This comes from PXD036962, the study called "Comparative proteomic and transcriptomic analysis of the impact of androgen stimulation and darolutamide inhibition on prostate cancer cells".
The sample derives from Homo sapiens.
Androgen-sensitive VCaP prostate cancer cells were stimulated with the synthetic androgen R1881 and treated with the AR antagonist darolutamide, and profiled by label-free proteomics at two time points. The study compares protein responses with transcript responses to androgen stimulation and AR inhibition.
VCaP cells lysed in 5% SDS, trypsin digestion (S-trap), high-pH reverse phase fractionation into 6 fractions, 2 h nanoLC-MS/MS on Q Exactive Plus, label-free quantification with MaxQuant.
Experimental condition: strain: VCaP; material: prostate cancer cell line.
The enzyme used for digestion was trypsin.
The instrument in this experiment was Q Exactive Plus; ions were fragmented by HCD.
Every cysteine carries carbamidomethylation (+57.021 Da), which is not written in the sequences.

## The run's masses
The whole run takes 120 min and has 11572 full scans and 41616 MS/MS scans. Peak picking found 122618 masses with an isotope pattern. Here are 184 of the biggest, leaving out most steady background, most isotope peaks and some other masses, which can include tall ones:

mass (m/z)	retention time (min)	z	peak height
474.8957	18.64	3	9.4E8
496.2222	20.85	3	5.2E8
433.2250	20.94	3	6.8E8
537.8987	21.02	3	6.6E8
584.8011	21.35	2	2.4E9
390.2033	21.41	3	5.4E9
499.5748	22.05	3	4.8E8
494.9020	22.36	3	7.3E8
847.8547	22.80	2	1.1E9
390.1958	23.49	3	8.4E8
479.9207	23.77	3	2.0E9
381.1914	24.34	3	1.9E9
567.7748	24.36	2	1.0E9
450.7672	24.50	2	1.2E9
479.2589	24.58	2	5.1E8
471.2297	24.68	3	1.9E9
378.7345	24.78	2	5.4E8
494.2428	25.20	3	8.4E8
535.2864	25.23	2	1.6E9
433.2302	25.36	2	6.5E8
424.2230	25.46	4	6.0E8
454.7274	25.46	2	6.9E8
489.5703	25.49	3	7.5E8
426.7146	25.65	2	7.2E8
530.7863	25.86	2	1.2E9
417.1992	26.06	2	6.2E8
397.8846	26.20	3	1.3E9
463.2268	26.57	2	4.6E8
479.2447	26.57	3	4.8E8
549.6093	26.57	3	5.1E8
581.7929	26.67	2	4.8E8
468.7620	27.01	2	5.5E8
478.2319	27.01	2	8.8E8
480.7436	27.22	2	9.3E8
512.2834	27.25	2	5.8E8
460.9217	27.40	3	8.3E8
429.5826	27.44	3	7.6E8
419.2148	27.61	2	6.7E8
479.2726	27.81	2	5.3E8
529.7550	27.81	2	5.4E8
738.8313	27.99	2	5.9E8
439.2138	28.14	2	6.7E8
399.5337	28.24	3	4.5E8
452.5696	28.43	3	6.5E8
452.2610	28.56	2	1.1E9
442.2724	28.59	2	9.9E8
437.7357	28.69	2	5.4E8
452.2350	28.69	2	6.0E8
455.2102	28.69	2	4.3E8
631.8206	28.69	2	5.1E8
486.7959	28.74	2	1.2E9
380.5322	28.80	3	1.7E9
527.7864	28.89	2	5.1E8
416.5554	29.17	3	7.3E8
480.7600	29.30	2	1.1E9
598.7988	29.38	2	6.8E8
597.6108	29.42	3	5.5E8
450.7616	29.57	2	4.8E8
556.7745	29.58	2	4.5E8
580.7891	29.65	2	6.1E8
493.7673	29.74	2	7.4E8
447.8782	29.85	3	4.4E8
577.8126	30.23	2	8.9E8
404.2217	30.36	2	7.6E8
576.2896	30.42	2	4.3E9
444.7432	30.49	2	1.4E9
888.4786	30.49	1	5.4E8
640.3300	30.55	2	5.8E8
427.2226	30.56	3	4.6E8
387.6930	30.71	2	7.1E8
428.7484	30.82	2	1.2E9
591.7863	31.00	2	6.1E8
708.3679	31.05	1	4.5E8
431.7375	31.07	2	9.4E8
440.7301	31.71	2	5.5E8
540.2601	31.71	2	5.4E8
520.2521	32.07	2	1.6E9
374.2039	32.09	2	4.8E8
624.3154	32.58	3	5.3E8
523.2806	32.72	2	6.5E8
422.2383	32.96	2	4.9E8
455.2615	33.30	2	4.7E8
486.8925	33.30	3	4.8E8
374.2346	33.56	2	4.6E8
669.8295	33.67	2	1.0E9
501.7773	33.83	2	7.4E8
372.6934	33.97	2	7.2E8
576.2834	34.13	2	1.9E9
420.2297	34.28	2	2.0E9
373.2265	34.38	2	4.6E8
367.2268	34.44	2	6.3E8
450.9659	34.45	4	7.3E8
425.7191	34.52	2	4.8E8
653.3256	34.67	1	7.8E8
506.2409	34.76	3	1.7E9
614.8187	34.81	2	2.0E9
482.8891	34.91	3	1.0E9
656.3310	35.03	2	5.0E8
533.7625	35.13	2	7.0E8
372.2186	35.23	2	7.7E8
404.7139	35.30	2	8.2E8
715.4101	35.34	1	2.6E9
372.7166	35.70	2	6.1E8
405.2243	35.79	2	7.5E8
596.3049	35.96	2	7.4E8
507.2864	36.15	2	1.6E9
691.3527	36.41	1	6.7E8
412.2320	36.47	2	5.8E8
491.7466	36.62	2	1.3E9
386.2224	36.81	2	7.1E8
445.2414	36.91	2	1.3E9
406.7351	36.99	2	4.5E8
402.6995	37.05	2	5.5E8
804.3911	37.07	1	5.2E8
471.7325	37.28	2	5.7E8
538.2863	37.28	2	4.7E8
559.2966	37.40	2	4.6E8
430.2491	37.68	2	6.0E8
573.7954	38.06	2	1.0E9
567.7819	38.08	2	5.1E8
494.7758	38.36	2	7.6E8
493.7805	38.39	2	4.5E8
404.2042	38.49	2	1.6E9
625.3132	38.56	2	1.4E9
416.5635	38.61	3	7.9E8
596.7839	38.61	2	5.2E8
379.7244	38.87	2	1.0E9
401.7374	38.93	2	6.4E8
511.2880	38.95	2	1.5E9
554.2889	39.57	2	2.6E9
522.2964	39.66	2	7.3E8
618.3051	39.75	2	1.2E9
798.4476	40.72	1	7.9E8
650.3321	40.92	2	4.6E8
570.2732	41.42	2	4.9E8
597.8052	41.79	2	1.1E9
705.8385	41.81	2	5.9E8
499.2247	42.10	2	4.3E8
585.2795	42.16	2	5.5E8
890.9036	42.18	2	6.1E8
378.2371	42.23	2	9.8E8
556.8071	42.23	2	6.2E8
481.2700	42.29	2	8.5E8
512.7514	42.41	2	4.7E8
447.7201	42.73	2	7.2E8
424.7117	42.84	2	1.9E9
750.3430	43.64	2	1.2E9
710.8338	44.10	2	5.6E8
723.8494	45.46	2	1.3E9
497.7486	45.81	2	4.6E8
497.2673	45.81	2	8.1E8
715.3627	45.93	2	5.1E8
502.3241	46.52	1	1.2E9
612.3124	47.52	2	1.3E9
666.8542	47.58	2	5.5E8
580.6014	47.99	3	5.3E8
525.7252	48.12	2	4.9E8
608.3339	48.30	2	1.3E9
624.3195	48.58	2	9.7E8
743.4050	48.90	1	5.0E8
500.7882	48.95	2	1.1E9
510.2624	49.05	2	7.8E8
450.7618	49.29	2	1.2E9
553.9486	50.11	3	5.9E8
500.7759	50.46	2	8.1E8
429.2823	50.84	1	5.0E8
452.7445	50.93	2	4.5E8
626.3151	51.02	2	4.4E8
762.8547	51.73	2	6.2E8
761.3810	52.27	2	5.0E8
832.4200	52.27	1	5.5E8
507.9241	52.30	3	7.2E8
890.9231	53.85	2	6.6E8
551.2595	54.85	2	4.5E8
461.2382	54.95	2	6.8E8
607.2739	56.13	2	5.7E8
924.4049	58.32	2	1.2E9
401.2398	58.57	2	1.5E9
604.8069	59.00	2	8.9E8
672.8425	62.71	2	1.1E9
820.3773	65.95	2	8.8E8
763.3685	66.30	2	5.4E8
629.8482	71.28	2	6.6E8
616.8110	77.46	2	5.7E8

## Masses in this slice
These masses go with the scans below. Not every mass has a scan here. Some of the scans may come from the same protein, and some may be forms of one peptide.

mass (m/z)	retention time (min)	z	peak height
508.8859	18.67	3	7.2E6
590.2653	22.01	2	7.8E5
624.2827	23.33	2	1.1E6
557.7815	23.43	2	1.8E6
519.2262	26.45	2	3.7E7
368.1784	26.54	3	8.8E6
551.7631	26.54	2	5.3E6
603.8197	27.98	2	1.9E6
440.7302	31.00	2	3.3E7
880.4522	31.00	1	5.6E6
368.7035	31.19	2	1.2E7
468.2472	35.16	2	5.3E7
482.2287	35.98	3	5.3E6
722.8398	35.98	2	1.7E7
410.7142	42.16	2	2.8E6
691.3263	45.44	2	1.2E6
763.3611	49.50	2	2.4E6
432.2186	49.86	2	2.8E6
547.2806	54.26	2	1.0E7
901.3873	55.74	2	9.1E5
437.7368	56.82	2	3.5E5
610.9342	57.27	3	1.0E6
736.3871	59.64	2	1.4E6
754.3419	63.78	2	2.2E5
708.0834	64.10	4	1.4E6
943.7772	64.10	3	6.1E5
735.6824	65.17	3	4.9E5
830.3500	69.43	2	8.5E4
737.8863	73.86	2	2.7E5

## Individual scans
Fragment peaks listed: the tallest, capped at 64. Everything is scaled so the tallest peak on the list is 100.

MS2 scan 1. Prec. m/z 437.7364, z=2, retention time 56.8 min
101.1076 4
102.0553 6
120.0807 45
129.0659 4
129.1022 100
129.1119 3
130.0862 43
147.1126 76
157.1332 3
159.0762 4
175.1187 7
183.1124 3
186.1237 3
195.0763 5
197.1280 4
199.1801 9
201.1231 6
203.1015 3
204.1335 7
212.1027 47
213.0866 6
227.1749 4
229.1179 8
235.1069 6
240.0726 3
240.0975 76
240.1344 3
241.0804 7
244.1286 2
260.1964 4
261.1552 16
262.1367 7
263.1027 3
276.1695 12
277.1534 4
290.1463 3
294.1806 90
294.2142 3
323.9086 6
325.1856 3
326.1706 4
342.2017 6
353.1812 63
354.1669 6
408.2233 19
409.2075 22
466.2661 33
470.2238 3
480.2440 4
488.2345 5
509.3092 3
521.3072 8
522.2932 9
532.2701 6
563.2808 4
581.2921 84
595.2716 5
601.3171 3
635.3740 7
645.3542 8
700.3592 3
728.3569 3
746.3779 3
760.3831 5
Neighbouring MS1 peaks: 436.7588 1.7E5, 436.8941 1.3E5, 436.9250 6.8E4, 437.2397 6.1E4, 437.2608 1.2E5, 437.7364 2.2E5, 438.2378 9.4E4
Explained peaks: y1 at 147.1126 | y2 at 294.1806 | y3 at 409.2075 | y4 at 522.2932 | y5 at 635.3740 | b2 at 240.0975 | b3 at 353.1812 | b4 at 466.2661 | b5 at 581.2921 | b6 at 728.3569 | y1-18 at 129.1022 | y1-17 at 130.0862 | y2-18 at 276.1695 | y2-17 at 277.1534 | b5-18 at 563.2808 | a2 at 212.1027 | a3 at 325.1856 | internal-LI-28 at 199.1801 | internal-ID-28 at 201.1231 | internal-LI at 227.1749 | internal-ID at 229.1179 | internal-DF-28 at 235.1069 | internal-DF at 263.1027 | internal-LID at 342.2017 | imm K at 101.1076 | imm F at 120.0807
Rank 1: QE[-18.0106]LIDFK, 45% or QE[-18.0106]LLDFK, 45%
Leucine and isoleucine cannot be told apart here.
Protein: Cullin-4B (CUL4B, Q13620) (or a close relative)

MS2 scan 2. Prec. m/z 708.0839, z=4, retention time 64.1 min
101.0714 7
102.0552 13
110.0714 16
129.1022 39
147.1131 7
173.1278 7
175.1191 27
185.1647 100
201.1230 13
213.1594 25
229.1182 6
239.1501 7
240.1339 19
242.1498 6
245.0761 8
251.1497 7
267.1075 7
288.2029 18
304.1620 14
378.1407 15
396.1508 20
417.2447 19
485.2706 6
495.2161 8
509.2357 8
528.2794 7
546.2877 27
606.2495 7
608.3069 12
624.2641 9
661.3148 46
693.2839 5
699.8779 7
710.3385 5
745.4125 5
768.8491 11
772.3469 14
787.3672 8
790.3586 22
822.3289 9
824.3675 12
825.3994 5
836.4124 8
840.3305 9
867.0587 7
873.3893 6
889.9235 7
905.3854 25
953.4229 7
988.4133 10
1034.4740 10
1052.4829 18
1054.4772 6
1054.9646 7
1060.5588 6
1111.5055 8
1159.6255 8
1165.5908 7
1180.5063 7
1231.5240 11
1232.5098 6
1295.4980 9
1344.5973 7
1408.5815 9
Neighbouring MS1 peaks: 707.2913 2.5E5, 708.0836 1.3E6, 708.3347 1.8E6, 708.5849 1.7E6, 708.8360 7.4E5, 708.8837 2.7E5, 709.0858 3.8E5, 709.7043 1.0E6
Explained peaks: y1 at 175.1191 | y2 at 304.1620 | y3 at 417.2447 | y4 at 546.2877 | y5 at 661.3148 | y6 at 790.3586 | y7 at 905.3854 | y10 at 1295.4980 | y11 at 1408.5815 | y12^2+ at 768.8491 | y17^2+ at 1054.9646 | y18^2+ at 1111.5055 | b2 at 213.1594 | b5 at 608.3069 | b7 at 836.4124 | b9 at 1052.4829 | y4-18 at 528.2794 | y6-18 at 772.3469 | y11-64 at 1344.5973 | y13-17^2+ at 824.3675 | b9-18 at 1034.4740 | a2 at 185.1647 | internal-VE-28 at 201.1230 | internal-VE at 229.1182 | internal-IQ at 242.1498 | internal-DE at 245.0761 | internal-HL at 251.1497 | internal-EH at 267.1075 | internal-EEH-18 at 378.1407 | internal-EEH at 396.1508 | internal-QKLD at 485.2706 | internal-VEEH at 495.2161 | internal-EEHL at 509.2357 | imm Q at 101.0714 | imm E at 102.0552 | imm H at 110.0714
Rank 1: LVEEHLDSEIQKLDQM[+15.9949]DEDELER, 99%
Protein: Thioredoxin domain-containing protein 9 (TXNDC9, O14530)

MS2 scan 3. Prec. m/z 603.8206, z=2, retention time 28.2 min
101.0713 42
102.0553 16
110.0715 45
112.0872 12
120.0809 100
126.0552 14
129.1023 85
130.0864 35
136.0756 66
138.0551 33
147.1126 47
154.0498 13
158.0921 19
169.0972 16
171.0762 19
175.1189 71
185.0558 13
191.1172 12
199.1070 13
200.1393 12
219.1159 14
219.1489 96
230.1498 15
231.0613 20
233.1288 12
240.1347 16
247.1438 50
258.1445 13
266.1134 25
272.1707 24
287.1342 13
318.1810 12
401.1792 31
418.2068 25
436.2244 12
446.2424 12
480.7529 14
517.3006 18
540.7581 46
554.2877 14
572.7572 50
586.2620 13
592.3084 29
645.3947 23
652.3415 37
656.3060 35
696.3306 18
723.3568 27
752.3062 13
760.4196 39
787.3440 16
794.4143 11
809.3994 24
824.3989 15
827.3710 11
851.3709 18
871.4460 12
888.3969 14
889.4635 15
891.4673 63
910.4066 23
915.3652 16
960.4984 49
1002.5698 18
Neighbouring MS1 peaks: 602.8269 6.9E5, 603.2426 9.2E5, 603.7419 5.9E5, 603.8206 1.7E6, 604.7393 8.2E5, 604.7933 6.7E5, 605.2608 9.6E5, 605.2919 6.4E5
Explained peaks: y1 at 147.1126 | y4 at 517.3006 | y5 at 645.3947 | y6 at 760.4196 | y7 at 889.4635 | y8 at 960.4984 | y8^2+ at 480.7529 | y9^2+ at 554.2877 | b2 at 247.1438 | b3 at 318.1810 | y1-18 at 129.1023 | y1-17 at 130.0864 | y2-17 at 258.1445 | y7-18 at 871.4460 | y7-18^2+ at 436.2244 | a2 at 219.1489 | imm Q at 101.0713 | imm E at 102.0553 | imm F at 120.0809
Rank 1: VFAEN[+0.9840]KEIQK, 99%
Protein: Anterior gradient protein 2 homolog (AGR2, O95994)

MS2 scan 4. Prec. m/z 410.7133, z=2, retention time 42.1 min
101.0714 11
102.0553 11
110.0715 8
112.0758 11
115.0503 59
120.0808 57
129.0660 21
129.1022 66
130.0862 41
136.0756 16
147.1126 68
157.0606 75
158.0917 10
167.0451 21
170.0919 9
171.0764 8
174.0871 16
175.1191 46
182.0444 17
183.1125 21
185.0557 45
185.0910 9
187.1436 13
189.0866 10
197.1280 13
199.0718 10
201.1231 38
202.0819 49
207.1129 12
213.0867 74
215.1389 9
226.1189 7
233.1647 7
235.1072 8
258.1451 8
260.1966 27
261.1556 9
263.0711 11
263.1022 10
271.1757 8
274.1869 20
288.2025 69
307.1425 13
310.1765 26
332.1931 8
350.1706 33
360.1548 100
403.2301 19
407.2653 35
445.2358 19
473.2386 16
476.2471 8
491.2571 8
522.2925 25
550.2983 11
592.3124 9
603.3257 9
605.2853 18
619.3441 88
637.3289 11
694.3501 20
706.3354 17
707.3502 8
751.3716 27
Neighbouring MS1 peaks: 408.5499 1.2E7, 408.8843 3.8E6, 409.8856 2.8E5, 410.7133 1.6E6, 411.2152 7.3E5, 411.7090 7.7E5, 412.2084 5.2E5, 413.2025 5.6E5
Explained peaks: y1 at 147.1126 | y2 at 260.1966 | y3 at 407.2653 | y4 at 522.2925 | y5 at 619.3441 | y5^2+ at 310.1765 | b2 at 202.0819 | y1-18 at 129.1022 | y1-17 at 130.0862 | b2-17 at 185.0557 | a2 at 174.0871 | internal-PDF at 360.1548 | internal-PDFL at 473.2386 | imm F at 120.0808
Rank 1: SNPDFLK, 98%
Protein: Myosin phosphatase Rho-interacting protein (MPRIP, Q6WCQ1)

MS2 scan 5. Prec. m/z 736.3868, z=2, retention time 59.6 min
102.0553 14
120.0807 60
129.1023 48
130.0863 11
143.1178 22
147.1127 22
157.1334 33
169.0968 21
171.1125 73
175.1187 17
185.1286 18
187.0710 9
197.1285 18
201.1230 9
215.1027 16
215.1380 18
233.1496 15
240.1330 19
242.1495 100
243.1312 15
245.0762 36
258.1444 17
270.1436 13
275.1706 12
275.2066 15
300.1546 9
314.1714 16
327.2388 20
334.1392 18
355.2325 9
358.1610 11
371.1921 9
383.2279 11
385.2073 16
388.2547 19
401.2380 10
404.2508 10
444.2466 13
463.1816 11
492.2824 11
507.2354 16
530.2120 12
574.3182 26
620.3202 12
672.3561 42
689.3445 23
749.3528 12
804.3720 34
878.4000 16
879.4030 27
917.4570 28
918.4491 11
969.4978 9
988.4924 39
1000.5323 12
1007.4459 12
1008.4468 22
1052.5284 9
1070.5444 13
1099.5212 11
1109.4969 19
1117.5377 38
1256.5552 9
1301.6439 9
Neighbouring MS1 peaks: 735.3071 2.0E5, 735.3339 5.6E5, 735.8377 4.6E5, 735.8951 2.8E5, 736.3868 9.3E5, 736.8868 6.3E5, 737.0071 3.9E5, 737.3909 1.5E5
Explained peaks: y1 at 147.1127 | y2 at 275.1706 | y3 at 388.2547 | y5 at 574.3182 | y6 at 689.3445 | y7 at 804.3720 | y8 at 917.4570 | y9 at 988.4924 | y10 at 1117.5377 | b2 at 171.1125 | b3 at 242.1495 | b4 at 355.2325 | y1-18 at 129.1023 | y1-17 at 130.0863 | y2-17 at 258.1444 | y10-18 at 1099.5212 | a2 at 143.1178 | a4 at 327.2388 | internal-ALN[+0.9840] at 300.1546 | internal-AIE at 314.1714 | internal-ELQ at 371.1921 | internal-AAIE at 385.2073 | imm E at 102.0553
Rank 1: VAAIEALN[+0.9840]DGELQK, 99%
Protein: Hsc70-interacting protein (ST13, P50502) (or a close relative)

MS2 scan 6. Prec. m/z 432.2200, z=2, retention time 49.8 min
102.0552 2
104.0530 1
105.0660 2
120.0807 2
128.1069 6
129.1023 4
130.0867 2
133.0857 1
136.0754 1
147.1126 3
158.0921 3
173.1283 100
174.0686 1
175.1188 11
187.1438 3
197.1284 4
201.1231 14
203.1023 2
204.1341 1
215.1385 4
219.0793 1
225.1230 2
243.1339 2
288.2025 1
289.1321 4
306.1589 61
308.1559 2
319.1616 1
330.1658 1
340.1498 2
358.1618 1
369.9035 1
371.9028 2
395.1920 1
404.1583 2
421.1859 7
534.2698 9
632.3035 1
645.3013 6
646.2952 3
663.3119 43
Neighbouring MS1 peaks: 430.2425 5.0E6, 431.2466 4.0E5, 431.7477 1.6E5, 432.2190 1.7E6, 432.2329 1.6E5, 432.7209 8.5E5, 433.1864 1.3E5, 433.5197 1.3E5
Explained peaks: y1 at 175.1188 | y2 at 306.1589 | y3 at 421.1859 | y4 at 534.2698 | y5 at 663.3119 | b2 at 201.1231 | b3 at 330.1658 | y1-17 at 158.0921 | y2-17 at 289.1321 | y3-17 at 404.1583 | y5-18 at 645.3013 | a2 at 173.1283 | internal-IE-28 at 215.1385 | internal-IE-18 at 225.1230 | internal-IE at 243.1339 | internal-ELD-18 at 340.1498 | internal-ELD at 358.1618 | imm E at 102.0552 | imm M at 104.0530
Rank 1: SIELDMR, 99%
Protein: Biogenesis of lysosome-related organelles complex 1 subunit 1 (BLOC1S1, P78537)

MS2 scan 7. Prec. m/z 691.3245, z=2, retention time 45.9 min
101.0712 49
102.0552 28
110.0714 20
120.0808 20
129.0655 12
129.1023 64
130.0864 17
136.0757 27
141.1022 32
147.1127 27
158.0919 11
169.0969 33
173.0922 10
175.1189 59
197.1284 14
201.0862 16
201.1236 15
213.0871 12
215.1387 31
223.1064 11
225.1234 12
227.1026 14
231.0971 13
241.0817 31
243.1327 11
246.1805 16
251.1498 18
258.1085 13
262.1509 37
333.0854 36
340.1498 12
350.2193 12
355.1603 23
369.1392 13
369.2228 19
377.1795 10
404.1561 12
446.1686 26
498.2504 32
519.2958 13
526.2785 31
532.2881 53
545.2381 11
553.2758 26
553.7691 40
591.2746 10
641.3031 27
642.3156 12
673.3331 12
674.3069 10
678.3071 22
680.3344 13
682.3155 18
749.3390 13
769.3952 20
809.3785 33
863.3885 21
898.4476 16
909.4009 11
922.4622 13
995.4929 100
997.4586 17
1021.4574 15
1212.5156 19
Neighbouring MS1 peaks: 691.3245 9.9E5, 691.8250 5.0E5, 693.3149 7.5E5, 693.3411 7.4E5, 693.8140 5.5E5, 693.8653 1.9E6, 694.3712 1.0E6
Explained peaks: y1 at 175.1189 | y4 at 526.2785 | y5 at 641.3031 | y6 at 769.3952 | y7 at 898.4476 | y8 at 995.4929 | y8^2+ at 498.2504 | y1-17 at 158.0919 | y9-18^2+ at 553.2758 | y9-17^2+ at 553.7691 | b2-18 at 241.0817 | b3-18 at 369.1392 | a1 at 102.0552 | a2 at 231.0971 | p-18^2+ at 682.3155 | internal-EQP at 355.1603 | imm Q at 101.0712 | imm F at 120.0808
Rank 1: EEQPEKDFFGR, 99%
Protein: Chromosome transmission fidelity protein 18 homolog (CHTF18, Q8WVB6)
Further peaks fit a co-eluting peptide: IHVSDQELQSANASVDDSR [z=3] - b2 at 251.1498 | y2 at 262.1509 | b3 at 350.2193 | y3 at 377.1795 | y5 at 591.2746 | y6 at 678.3071 | b6 at 680.3344 | y7 at 749.3390 | b7 at 809.3785 | y8 at 863.3885 | b8 at 922.4622 | y10 at 1021.4574

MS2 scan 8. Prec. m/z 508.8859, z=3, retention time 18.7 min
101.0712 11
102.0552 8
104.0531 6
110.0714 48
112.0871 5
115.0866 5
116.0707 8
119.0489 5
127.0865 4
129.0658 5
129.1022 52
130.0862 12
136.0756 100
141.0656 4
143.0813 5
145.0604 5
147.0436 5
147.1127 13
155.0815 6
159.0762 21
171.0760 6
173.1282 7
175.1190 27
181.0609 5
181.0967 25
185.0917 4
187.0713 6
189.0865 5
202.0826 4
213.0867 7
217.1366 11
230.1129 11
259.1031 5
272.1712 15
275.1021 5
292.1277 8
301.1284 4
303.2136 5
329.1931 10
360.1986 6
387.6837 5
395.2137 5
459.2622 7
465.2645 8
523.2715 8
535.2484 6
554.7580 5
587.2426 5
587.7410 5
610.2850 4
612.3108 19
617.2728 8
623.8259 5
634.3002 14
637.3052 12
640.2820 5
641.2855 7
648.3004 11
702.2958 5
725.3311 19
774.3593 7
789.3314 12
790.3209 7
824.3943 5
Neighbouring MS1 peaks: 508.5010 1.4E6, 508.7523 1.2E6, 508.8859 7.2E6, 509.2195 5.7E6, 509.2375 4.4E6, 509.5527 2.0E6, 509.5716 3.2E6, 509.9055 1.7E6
Explained peaks: y1 at 175.1190 | y3^2+ at 230.1129 | y5 at 702.2958 | y6 at 789.3314 | y12^2+ at 617.2728 | b2 at 292.1277 | y3-64 at 395.2137 | y6-64 at 725.3311 | b2-17 at 275.1021 | internal-SGG at 202.0826 | internal-SGGG at 259.1031 | imm Q at 101.0712 | imm E at 102.0552 | imm M at 104.0531 | imm H at 110.0714 | imm R-17 at 112.0871 | imm Y at 136.0756
Rank 1: YQSGGGSVSENHM[+15.9949]R, 90%
Protein: Cytochrome P450 20A1 (CYP20A1, Q6UW02)

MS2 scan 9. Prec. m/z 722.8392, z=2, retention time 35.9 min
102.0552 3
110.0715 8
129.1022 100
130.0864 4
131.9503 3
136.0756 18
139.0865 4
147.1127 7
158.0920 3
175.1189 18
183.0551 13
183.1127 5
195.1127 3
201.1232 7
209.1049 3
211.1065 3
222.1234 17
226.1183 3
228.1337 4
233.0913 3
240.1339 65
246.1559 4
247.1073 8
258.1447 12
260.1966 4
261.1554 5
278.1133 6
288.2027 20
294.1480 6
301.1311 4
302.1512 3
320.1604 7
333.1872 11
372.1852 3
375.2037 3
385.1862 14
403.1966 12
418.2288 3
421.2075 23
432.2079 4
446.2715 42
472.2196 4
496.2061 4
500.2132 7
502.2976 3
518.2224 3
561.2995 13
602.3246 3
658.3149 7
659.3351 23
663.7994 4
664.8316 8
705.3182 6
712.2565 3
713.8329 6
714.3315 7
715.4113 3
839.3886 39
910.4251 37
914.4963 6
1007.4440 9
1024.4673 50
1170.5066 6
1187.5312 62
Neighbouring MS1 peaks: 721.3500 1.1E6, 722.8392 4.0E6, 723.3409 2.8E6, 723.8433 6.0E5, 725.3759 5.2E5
Explained peaks: y1 at 175.1189 | y2 at 246.1559 | y3 at 333.1872 | y4 at 446.2715 | y5 at 561.2995 | y7 at 839.3886 | y8 at 910.4251 | y9 at 1024.4673 | y10 at 1187.5312 | y11^2+ at 658.3149 | b2 at 258.1447 | b3 at 421.2075 | y1-17 at 158.0920 | y9-17 at 1007.4440 | y10-17 at 1170.5066 | b2-18 at 240.1339 | b3-18 at 403.1966 | b4-17 at 518.2224 | a1 at 102.0552 | p-18^2+ at 713.8329 | p-17^2+ at 714.3315 | internal-LS-18 at 183.1127 | internal-LS at 201.1232 | internal-YN at 278.1133 | imm Y at 136.0756
Rank 1: EKYNADYDLSAR, 99%
Protein: Metaxin-1 (MTX1, Q13505)

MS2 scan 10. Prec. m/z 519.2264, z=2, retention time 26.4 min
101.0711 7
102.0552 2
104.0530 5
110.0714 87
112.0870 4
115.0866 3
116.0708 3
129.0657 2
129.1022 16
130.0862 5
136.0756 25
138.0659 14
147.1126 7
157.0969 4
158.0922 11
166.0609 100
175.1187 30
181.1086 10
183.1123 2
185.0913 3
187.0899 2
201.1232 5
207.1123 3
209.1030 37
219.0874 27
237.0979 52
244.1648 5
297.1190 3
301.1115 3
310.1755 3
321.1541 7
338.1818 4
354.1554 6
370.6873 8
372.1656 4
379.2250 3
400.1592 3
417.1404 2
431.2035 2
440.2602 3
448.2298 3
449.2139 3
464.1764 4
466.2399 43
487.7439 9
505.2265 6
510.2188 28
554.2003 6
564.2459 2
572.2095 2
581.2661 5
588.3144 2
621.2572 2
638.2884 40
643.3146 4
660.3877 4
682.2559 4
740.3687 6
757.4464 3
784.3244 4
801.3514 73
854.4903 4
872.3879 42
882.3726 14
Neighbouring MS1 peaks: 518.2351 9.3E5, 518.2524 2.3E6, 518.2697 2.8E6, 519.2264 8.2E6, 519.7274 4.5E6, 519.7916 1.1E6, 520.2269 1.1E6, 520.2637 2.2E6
Explained peaks: y1 at 175.1187 | y2 at 338.1818 | y3 at 466.2399 | y4 at 581.2661 | y5 at 638.2884 | y6 at 801.3514 | y7 at 872.3879 | b1 at 166.0609 | b2 at 237.0979 | b3 at 400.1592 | b5 at 572.2095 | y1-17 at 158.0922 | y2-17 at 321.1541 | y3-18 at 448.2298 | y3-17 at 449.2139 | y4-17 at 564.2459 | y5-17 at 621.2572 | y6-17 at 784.3244 | b2-18 at 219.0874 | b5-18 at 554.2003 | b6-18 at 682.2559 | a1 at 138.0659 | a2 at 209.1030 | a3 at 372.1656 | p-18^2+ at 510.2188 | internal-GDQ at 301.1115 | internal-YGDQ at 464.1764 | imm Q at 101.0711 | imm H at 110.0714 | imm R-17 at 112.0870 | imm Y at 136.0756
Rank 1: [+27.9949]-HAYGDQYR, 90%
Protein: Isocitrate dehydrogenase [NADP] cytoplasmic (IDH1, O75874)

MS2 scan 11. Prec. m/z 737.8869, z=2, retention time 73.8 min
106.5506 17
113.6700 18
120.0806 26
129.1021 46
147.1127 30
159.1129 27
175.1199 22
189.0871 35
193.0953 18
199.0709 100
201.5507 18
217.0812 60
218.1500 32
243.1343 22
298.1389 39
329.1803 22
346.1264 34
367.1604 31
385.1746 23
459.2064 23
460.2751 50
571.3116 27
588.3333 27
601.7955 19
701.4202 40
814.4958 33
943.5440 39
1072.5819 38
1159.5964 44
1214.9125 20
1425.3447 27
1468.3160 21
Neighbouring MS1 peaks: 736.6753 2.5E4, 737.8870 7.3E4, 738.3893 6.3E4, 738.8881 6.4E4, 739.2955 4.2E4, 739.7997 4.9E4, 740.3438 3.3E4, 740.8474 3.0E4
Explained peaks: y1 at 147.1127 | y2 at 218.1500 | y4 at 460.2751 | y5 at 588.3333 | y6 at 701.4202 | y7 at 814.4958 | y8 at 943.5440 | y9 at 1072.5819 | b2 at 217.0812 | y1-18 at 129.1021 | y3-18 at 329.1803 | y5-17 at 571.3116 | b2-18 at 199.0709 | b3-18 at 298.1389 | b4-18 at 385.1746 | a2 at 189.0871 | internal-EL at 243.1343 | internal-SEE at 346.1264 | internal-SEEL at 459.2064
Rank 1: ESVSEELLQLEAK, 99%
Protein: Exostosin-like 3 (EXTL3, O43909)

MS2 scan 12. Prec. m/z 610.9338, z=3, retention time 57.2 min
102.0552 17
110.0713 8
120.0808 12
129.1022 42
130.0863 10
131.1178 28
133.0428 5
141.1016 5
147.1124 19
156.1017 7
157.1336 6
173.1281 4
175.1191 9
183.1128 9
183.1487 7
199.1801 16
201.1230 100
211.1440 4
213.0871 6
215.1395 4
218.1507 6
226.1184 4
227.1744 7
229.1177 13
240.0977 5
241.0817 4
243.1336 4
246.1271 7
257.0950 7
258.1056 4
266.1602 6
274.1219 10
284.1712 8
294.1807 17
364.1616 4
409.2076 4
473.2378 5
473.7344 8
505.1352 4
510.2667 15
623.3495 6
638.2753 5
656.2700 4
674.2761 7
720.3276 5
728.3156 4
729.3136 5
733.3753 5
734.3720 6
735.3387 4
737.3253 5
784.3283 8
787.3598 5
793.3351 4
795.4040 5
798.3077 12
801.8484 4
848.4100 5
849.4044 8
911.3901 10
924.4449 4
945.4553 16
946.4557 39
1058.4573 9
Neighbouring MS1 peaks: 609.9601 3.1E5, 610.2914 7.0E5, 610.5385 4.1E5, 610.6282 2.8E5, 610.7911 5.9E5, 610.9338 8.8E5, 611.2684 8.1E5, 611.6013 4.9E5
Explained peaks: y1 at 147.1124 | y2 at 294.1807 | y3 at 409.2076 | y5 at 638.2753 | y6 at 798.3077 | y7 at 911.3901 | y8 at 1058.4573 | b2 at 229.1177 | y1-18 at 129.1022 | y1-17 at 130.0863 | y12-18^2+ at 728.3156 | a2 at 201.1230 | internal-CNDD at 505.1352 | imm E at 102.0552 | imm F at 120.0808 | imm C(cam) at 133.0428
Rank 1: DIEDGDKFICNDDFK, 99%
Protein: Cullin-4B (CUL4B, Q13620)

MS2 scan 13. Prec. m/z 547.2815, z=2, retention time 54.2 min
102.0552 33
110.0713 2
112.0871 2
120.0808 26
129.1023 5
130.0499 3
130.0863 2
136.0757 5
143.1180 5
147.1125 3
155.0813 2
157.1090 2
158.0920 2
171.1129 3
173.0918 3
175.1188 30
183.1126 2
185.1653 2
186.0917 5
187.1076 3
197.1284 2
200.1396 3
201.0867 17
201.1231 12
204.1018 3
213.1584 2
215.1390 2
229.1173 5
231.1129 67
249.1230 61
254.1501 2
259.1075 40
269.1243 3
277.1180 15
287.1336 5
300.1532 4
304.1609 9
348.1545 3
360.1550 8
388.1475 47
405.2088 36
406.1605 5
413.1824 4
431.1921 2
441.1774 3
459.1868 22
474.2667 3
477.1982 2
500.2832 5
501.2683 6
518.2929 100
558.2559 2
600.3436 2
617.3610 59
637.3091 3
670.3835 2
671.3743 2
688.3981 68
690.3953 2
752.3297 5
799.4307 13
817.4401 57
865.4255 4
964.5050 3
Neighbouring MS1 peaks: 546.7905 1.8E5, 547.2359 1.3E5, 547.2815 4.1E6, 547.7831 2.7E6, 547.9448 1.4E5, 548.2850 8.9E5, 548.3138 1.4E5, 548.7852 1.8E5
Explained peaks: y1 at 175.1188 | y2 at 304.1609 | y3 at 405.2088 | y4 at 518.2929 | y5 at 617.3610 | y6 at 688.3981 | y7 at 817.4401 | y8 at 964.5050 | b2 at 277.1180 | b3 at 406.1605 | b4 at 477.1982 | y1-18 at 157.1090 | y1-17 at 158.0920 | y2-17 at 287.1336 | y4-18 at 500.2832 | y4-17 at 501.2683 | y6-18 at 670.3835 | y6-17 at 671.3743 | y7-18 at 799.4307 | b2-18 at 259.1075 | b3-18 at 388.1475 | b4-18 at 459.1868 | b5-18 at 558.2559 | a1 at 102.0552 | a2 at 249.1230 | internal-AV-28 at 143.1180 | internal-AV at 171.1129 | internal-EA-28 at 173.0918 | internal-VL-28 at 185.1653 | internal-LT-18 at 197.1284 | internal-EA at 201.0867 | internal-VL at 213.1584 | internal-LT at 215.1390 | internal-EAV at 300.1532 | internal-FEA at 348.1545 | imm R-17 at 112.0871 | imm F at 120.0808
Rank 1: EFEAVLTER, 99%
Protein: Coiled-coil domain-containing protein 127 (CCDC127, Q96BQ5)

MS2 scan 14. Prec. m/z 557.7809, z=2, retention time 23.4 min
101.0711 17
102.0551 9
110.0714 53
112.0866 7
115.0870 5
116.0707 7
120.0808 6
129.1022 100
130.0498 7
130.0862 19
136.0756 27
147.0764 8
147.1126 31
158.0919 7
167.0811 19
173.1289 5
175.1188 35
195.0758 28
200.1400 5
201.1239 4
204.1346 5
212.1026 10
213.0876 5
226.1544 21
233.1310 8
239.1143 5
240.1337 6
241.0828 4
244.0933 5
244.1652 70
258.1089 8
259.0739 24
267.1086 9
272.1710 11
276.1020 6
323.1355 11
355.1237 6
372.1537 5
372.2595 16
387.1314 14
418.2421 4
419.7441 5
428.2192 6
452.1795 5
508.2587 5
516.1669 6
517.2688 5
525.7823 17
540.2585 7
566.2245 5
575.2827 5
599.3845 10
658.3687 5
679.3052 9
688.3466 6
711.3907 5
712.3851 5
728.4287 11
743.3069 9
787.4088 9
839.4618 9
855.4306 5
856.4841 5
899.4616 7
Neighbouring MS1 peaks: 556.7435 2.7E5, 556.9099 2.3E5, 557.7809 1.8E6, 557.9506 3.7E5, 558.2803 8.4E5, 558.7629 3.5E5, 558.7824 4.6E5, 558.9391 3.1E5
Explained peaks: y1 at 147.1126 | y2 at 244.1652 | y3 at 372.2595 | y5 at 599.3845 | y6 at 728.4287 | y7 at 856.4841 | b2 at 259.0739 | b3 at 387.1314 | b6 at 743.3069 | y1-18 at 129.1022 | y1-17 at 130.0862 | y2-18 at 226.1544 | y7-17 at 839.4618 | y7-18^2+ at 419.7441 | b2-64 at 195.0758 | b3-64 at 323.1355 | b4-64 at 452.1795 | b6-64 at 679.3052 | p-64^2+ at 525.7823 | imm Q at 101.0711 | imm E at 102.0551
Rank 1: [-17.0265]-QM[+15.9949]QENLKPK, 99%
Protein: Protein-tyrosine kinase 2-beta (PTK2B, Q14289)

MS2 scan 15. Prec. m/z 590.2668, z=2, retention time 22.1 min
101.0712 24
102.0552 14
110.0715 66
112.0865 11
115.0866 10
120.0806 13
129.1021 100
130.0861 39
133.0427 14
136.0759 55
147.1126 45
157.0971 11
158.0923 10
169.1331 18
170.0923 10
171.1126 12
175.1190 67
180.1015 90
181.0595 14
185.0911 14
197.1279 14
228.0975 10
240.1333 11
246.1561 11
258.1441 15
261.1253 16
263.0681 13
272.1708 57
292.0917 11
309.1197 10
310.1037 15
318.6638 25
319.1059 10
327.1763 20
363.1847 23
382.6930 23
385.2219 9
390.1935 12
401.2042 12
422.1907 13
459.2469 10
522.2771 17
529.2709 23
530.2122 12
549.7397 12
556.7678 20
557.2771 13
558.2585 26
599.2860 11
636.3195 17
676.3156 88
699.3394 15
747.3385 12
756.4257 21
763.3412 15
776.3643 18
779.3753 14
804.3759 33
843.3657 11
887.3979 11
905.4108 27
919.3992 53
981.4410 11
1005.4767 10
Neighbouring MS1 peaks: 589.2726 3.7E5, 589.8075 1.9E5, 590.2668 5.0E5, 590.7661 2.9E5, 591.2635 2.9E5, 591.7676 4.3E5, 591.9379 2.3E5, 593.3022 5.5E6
Explained peaks: y1 at 147.1126 | y3 at 363.1847 | y6 at 676.3156 | y7 at 747.3385 | y8 at 804.3759 | y9 at 919.3992 | b2 at 261.1253 | y1-18 at 129.1021 | y1-17 at 130.0861 | y2-18 at 258.1441 | b2-64 at 197.1279 | internal-PSESE at 530.2122 | imm E at 102.0552
Rank 1: LM[+15.9949]DGAPSESEK, 99%
Protein: Histone-lysine N-methyltransferase SMYD3 (SMYD3, Q9H7B4)

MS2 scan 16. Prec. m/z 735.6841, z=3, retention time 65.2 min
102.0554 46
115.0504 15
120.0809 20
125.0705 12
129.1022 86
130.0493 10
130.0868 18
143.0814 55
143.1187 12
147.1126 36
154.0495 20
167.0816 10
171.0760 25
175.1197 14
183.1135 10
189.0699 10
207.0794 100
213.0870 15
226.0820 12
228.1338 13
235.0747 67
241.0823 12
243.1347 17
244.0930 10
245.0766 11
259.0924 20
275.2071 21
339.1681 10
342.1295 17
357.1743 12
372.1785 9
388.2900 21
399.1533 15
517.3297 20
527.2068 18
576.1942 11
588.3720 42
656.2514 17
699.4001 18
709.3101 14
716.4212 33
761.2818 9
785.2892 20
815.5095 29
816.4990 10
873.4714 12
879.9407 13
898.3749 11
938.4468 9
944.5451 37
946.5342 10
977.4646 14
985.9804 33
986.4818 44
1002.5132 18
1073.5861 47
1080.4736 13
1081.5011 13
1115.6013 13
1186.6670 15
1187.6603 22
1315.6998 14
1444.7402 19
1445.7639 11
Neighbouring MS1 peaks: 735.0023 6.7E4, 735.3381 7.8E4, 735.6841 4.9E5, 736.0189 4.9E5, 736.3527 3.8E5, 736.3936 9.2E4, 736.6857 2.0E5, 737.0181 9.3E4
Explained peaks: y1 at 147.1126 | y2 at 275.2071 | y3 at 388.2900 | y4 at 517.3297 | y5 at 588.3720 | y6 at 716.4212 | y7 at 815.5095 | y8 at 944.5451 | y9 at 1073.5861 | y10 at 1186.6670 | y11 at 1315.6998 | y12 at 1444.7402 | y15^2+ at 879.9407 | y17^2+ at 985.9804 | b2 at 235.0747 | b5 at 576.1942 | b7 at 761.2818 | y1-18 at 129.1022 | y1-17 at 130.0868 | y6-17 at 699.4001 | y17-17^2+ at 977.4646 | b2-64 at 171.0760 | a2 at 207.0794 | internal-PD at 213.0870 | internal-VQ at 228.1338 | internal-EE-18 at 241.0823 | internal-EL at 243.1347 | internal-DE at 245.0766 | internal-EE at 259.0924 | internal-EVQ-18 at 339.1681 | internal-PDE at 342.1295 | internal-EVQ at 357.1743 | internal-EEL at 372.1785 | internal-PDEG at 399.1533 | internal-PDEGQ at 527.2068 | internal-PDEGQE at 656.2514 | imm E at 102.0554 | y17^2+ isotope at 986.4818 | y10 isotope at 1187.6603
Rank 1: M[+15.9949]SPDEGQEELEEVQAELKK, 90%
Protein: Putative divalent cation/proton antiporter TMEM165 (TMEM165, Q9HC07)

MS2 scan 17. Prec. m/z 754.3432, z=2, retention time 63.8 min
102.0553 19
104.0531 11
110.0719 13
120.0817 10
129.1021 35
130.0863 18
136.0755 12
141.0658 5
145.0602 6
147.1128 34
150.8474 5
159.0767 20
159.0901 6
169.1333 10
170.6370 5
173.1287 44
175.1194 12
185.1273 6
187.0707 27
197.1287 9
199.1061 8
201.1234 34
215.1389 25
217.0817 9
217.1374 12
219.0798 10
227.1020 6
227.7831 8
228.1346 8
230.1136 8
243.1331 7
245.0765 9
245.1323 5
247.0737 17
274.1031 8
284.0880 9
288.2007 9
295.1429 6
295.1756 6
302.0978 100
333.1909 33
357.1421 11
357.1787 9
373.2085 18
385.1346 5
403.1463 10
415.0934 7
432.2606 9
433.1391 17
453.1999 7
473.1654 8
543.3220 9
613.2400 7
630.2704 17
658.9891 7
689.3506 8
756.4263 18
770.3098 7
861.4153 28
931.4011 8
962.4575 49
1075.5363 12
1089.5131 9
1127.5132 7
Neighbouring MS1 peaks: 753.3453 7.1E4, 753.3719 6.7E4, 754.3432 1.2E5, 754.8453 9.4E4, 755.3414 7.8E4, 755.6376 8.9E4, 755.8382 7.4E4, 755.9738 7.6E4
Explained peaks: y1 at 147.1128 | y2 at 333.1909 | y3 at 432.2606 | y7 at 861.4153 | y8 at 962.4575 | y9 at 1075.5363 | b2 at 187.0707 | b3 at 302.0978 | b4 at 433.1391 | y1-18 at 129.1021 | y1-17 at 130.0863 | b3-18 at 284.0880 | a2 at 159.0767 | a3 at 274.1031 | internal-LT-18 at 197.1287 | internal-LT at 215.1389 | internal-DE-28 at 217.0817 | internal-ML-28 at 217.1374 | internal-DM-28 at 219.0798 | internal-QV at 228.1346 | internal-DE at 245.0765 | internal-ML at 245.1323 | internal-DM at 247.0737 | internal-EQV at 357.1787 | internal-TGDE at 403.1463 | imm E at 102.0553 | imm M at 104.0531 | imm W at 159.0901
Rank 1: DADMLTGDEQVWK, 99%
Protein: Histone-lysine N-methyltransferase SMYD3 (SMYD3, Q9H7B4)

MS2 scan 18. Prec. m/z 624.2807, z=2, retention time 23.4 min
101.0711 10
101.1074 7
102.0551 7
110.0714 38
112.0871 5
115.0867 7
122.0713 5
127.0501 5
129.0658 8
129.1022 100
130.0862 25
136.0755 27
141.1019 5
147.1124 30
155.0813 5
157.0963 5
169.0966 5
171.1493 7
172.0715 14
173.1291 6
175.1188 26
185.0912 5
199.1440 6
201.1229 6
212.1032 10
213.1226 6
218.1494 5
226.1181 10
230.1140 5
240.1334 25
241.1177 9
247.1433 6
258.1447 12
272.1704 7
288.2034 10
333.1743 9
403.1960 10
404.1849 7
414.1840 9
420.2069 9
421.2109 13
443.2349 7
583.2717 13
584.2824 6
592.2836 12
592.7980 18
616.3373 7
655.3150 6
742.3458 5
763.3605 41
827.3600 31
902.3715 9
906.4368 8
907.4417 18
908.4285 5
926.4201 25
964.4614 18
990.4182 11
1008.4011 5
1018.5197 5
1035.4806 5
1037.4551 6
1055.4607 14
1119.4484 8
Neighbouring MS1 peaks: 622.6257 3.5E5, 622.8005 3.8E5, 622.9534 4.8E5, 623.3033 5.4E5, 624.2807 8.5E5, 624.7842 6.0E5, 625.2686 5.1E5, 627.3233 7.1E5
Explained peaks: y1 at 147.1124 | y3 at 333.1743 | y4 at 420.2069 | y5 at 583.2717 | y7 at 827.3600 | y7^2+ at 414.1840 | y8 at 990.4182 | y9 at 1119.4484 | b2 at 258.1447 | b3 at 421.2109 | y1-18 at 129.1022 | y1-17 at 130.0862 | y7-64 at 763.3605 | y8-64 at 926.4201 | y9-64 at 1055.4607 | b2-18 at 240.1334 | b2-17 at 241.1177 | b3-18 at 403.1960 | b3-17 at 404.1849 | b9-64 at 1037.4551 | a1 at 101.1074 | p-64^2+ at 592.2836 | imm E at 102.0551 | imm Y at 136.0755
Rank 1: KEYPM[+15.9949]YSGEK, 90%
Protein: All-trans-retinol 13,14-reductase (RETSAT, Q6NUM9)

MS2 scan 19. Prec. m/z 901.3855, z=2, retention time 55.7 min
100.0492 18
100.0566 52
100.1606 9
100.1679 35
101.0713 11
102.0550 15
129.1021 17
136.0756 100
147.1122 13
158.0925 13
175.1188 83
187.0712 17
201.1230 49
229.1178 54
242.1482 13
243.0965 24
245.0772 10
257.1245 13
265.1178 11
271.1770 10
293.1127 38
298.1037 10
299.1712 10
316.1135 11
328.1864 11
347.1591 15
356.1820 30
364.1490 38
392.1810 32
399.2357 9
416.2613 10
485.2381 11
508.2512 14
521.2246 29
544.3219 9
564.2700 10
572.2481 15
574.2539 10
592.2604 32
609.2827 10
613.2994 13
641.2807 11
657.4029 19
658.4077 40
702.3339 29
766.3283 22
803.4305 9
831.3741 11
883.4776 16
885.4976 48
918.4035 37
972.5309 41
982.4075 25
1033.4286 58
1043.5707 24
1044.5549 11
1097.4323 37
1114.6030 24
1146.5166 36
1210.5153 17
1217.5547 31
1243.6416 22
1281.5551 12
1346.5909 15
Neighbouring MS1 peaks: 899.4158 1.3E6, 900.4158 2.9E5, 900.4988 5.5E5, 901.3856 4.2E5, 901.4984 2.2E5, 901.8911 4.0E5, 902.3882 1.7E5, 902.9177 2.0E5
Explained peaks: y1 at 175.1188 | y4 at 572.2481 | y6 at 766.3283 | y8 at 982.4075 | y9 at 1097.4323 | y10 at 1210.5153 | y11 at 1281.5551 | y11^2+ at 641.2807 | b2 at 229.1178 | b3 at 392.1810 | b4 at 521.2246 | b5 at 592.2604 | y1-17 at 158.0925 | y4-64 at 508.2512 | y6-64 at 702.3339 | y7-64 at 831.3741 | y8-64 at 918.4035 | y9-64 at 1033.4286 | y10-64 at 1146.5166 | y11-64 at 1217.5547 | y11-64^2+ at 609.2827 | y12-64 at 1346.5909 | b5-18 at 574.2539 | a2 at 201.1230 | a5 at 564.2700 | internal-YEA at 364.1490 | imm E at 102.0550 | imm Y at 136.0756
Rank 1: DLYEAIDSEGHSYM[+15.9949]R, 99%
Protein: Small integral membrane protein 8 (SMIM8, Q96KF7)

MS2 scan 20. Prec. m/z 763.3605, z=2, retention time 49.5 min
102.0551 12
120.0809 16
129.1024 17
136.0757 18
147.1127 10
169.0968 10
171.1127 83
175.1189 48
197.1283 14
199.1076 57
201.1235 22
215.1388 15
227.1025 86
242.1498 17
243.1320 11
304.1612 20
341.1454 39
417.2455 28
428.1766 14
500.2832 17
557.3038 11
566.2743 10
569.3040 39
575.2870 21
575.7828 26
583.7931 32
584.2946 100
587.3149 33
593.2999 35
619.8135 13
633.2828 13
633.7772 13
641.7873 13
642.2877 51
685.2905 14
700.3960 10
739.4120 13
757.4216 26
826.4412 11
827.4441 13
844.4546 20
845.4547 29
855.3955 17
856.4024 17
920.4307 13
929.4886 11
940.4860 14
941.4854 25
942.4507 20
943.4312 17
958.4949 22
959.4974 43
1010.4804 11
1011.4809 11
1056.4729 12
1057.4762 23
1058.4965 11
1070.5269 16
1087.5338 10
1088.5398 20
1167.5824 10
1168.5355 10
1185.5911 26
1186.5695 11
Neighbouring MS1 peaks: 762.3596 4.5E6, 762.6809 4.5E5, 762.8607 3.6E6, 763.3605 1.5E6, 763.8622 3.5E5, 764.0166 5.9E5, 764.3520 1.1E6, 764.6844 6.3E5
Explained peaks: no ion series assigned
Rank 1: no peptide assigned

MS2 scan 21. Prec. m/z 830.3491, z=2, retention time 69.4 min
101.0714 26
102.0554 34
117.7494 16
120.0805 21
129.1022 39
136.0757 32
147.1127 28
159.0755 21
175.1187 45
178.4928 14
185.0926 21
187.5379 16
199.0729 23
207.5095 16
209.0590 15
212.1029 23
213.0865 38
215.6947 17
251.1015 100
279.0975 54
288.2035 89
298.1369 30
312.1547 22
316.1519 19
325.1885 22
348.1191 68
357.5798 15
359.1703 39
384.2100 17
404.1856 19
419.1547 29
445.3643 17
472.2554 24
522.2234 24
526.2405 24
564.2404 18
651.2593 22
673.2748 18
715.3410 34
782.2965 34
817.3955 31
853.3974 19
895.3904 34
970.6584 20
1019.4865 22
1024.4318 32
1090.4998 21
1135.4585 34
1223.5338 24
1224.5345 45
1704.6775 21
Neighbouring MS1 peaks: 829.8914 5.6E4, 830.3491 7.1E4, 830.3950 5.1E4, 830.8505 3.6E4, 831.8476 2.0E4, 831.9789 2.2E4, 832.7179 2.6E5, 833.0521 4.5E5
Explained peaks: y1 at 147.1127 | y4 at 522.2234 | y5 at 651.2593 | y7 at 895.3904 | y8 at 1024.4318 | y10 at 1223.5338 | b2 at 279.0975 | y1-18 at 129.1022 | y9-17 at 1135.4585 | b3-18 at 348.1191 | b4-18 at 419.1547 | a2 at 251.1015 | imm Q at 101.0714 | imm E at 102.0554 | imm Y at 136.0757
Rank 1: DYSAAQELMEDEMK, 99%
Protein: Tudor domain-containing protein 7 (TDRD7, Q8NHU6)

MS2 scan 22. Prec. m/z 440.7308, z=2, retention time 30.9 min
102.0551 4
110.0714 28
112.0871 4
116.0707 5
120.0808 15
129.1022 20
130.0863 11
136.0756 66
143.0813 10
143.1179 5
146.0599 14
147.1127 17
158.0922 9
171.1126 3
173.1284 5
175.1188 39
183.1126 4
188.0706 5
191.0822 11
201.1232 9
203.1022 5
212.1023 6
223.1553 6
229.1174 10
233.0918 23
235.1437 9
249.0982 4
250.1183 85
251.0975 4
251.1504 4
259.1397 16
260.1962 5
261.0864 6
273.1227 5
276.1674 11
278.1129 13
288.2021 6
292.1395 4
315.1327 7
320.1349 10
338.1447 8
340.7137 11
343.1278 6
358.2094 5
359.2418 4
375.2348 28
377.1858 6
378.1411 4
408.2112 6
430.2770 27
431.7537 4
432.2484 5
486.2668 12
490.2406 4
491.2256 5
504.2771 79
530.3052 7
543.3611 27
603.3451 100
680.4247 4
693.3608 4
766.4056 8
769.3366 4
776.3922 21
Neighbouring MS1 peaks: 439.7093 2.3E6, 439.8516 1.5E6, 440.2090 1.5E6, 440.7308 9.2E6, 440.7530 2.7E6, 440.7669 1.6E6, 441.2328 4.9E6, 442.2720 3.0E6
Explained peaks: y1 at 175.1188 | y2 at 276.1674 | y3 at 375.2348 | y4 at 504.2771 | y5 at 603.3451 | y6 at 766.4056 | b2 at 278.1129 | b3 at 377.1858 | y1-17 at 158.0922 | y2-17 at 259.1397 | y3-17 at 358.2094 | y4-18 at 486.2668 | b2-17 at 261.0864 | a2 at 250.1183 | internal-VT-28 at 173.1284 | internal-VT-18 at 183.1126 | internal-VT at 201.1232 | internal-VE at 229.1174 | imm E at 102.0551 | imm R-17 at 112.0871 | imm Y at 136.0756
Rank 1: NYVEVTR, 99%
Protein: Metaxin-1 (MTX1, Q13505)
Further peaks fit a co-eluting peptide: EAHLAALR [z=2] - y2 at 288.2021 | b3 at 338.1447 | y3 at 359.2418 | y4 at 430.2770 | y5 at 543.3611

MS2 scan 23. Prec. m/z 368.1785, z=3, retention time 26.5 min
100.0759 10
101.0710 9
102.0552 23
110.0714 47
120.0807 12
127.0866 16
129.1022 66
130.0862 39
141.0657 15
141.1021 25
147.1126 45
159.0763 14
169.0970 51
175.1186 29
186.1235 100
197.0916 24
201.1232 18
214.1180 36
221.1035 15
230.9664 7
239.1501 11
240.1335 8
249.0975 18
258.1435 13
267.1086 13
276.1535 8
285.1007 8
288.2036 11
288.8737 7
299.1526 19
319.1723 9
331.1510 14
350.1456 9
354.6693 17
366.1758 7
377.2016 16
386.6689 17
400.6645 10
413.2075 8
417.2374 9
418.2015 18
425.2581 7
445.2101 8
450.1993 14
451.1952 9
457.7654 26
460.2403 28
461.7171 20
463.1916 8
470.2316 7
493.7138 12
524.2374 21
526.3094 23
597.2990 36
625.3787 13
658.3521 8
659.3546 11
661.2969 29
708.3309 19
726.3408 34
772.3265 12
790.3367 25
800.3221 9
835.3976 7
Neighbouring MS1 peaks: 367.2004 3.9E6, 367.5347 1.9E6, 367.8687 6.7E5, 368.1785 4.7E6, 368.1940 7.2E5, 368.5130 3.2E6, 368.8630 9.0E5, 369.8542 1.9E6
Explained peaks: y1 at 147.1126 | y2 at 276.1535 | y3 at 377.2016 | y4 at 524.2374 | y5 at 661.2969 | y5^2+ at 331.1510 | y6 at 790.3367 | y7^2+ at 445.2101 | b2 at 214.1180 | y1-18 at 129.1022 | y1-17 at 130.0862 | y2-18 at 258.1435 | y4-64 at 460.2403 | y5-64 at 597.2990 | y5-64^2+ at 299.1526 | y6-64 at 726.3408 | y6-18 at 772.3265 | y6-18^2+ at 386.6689 | y7-64^2+ at 413.2075 | y8-17^2+ at 493.7138 | b2-17 at 197.0916 | a2 at 186.1235 | internal-VEH at 366.1758 | imm E at 102.0552 | imm H at 110.0714
Rank 1: VNVEHM[+15.9949]TEK, 99%
Protein: ATP-dependent 6-phosphofructokinase, liver type (PFKL, P17858)

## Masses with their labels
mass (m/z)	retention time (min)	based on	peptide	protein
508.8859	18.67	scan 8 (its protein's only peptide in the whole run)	YQSGGGSVSENHM[+15.9949]R	CYP20A1 (rests on one peptide)
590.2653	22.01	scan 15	LM[+15.9949]DGAPSESEK	SMYD3
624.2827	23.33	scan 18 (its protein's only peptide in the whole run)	KEYPM[+15.9949]YSGEK	RETSAT (rests on one peptide)
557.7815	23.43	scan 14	[-17.0265]-QM[+15.9949]QENLKPK	PTK2B
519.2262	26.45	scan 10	[+27.9949]-HAYGDQYR	IDH1
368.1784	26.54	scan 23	VNVEHM[+15.9949]TEK	PFKL
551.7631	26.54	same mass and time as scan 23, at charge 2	VNVEHM[+15.9949]TEK	PFKL
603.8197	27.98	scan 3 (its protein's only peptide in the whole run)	VFAEN[+0.9840]KEIQK	AGR2 (rests on one peptide)
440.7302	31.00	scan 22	NYVEVTR	MTX1
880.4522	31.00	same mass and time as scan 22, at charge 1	NYVEVTR	MTX1
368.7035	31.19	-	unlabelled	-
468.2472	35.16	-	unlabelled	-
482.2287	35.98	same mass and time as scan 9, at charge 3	EKYNADYDLSAR	MTX1
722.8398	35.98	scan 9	EKYNADYDLSAR	MTX1
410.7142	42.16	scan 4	SNPDFLK	MPRIP
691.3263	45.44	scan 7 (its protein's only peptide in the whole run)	EEQPEKDFFGR	CHTF18 (rests on one peptide)
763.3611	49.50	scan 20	unlabelled	-
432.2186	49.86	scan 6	SIELDMR	BLOC1S1
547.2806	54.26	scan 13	EFEAVLTER	CCDC127
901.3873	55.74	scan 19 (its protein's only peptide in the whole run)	DLYEAIDSEGHSYM[+15.9949]R	SMIM8 (rests on one peptide)
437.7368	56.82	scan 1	QE[-18.0106]LIDFK (I or L uncertain)	CUL4B (or a close relative)
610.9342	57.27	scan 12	DIEDGDKFICNDDFK	CUL4B
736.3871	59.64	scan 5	VAAIEALN[+0.9840]DGELQK	ST13 (or a close relative)
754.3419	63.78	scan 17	DADMLTGDEQVWK	SMYD3
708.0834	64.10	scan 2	LVEEHLDSEIQKLDQM[+15.9949]DEDELER	TXNDC9
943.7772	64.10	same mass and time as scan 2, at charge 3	LVEEHLDSEIQKLDQM[+15.9949]DEDELER	TXNDC9
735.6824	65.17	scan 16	M[+15.9949]SPDEGQEELEEVQAELKK	TMEM165
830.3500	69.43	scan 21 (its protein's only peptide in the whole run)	DYSAAQELMEDEMK	TDRD7 (rests on one peptide)
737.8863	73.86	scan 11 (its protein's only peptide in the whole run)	ESVSEELLQLEAK	EXTL3 (rests on one peptide)

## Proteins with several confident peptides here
- Scans 1 and 12: 2 peptides of Cullin-4B (CUL4B, Q13620). These scans cover residues 517-523 and 801-815 of its 913 residues. 1 of the peptides could also come from a close relative.
- Scans 9 and 22: 2 peptides of Metaxin-1 (MTX1, Q13505). These scans cover residues 226-237 and 267-273 of its 466 residues.
- Scans 15 and 17: 2 peptides of Histone-lysine N-methyltransferase SMYD3 (SMYD3, Q9H7B4). These scans cover residues 112-122 and 272-284 of its 428 residues.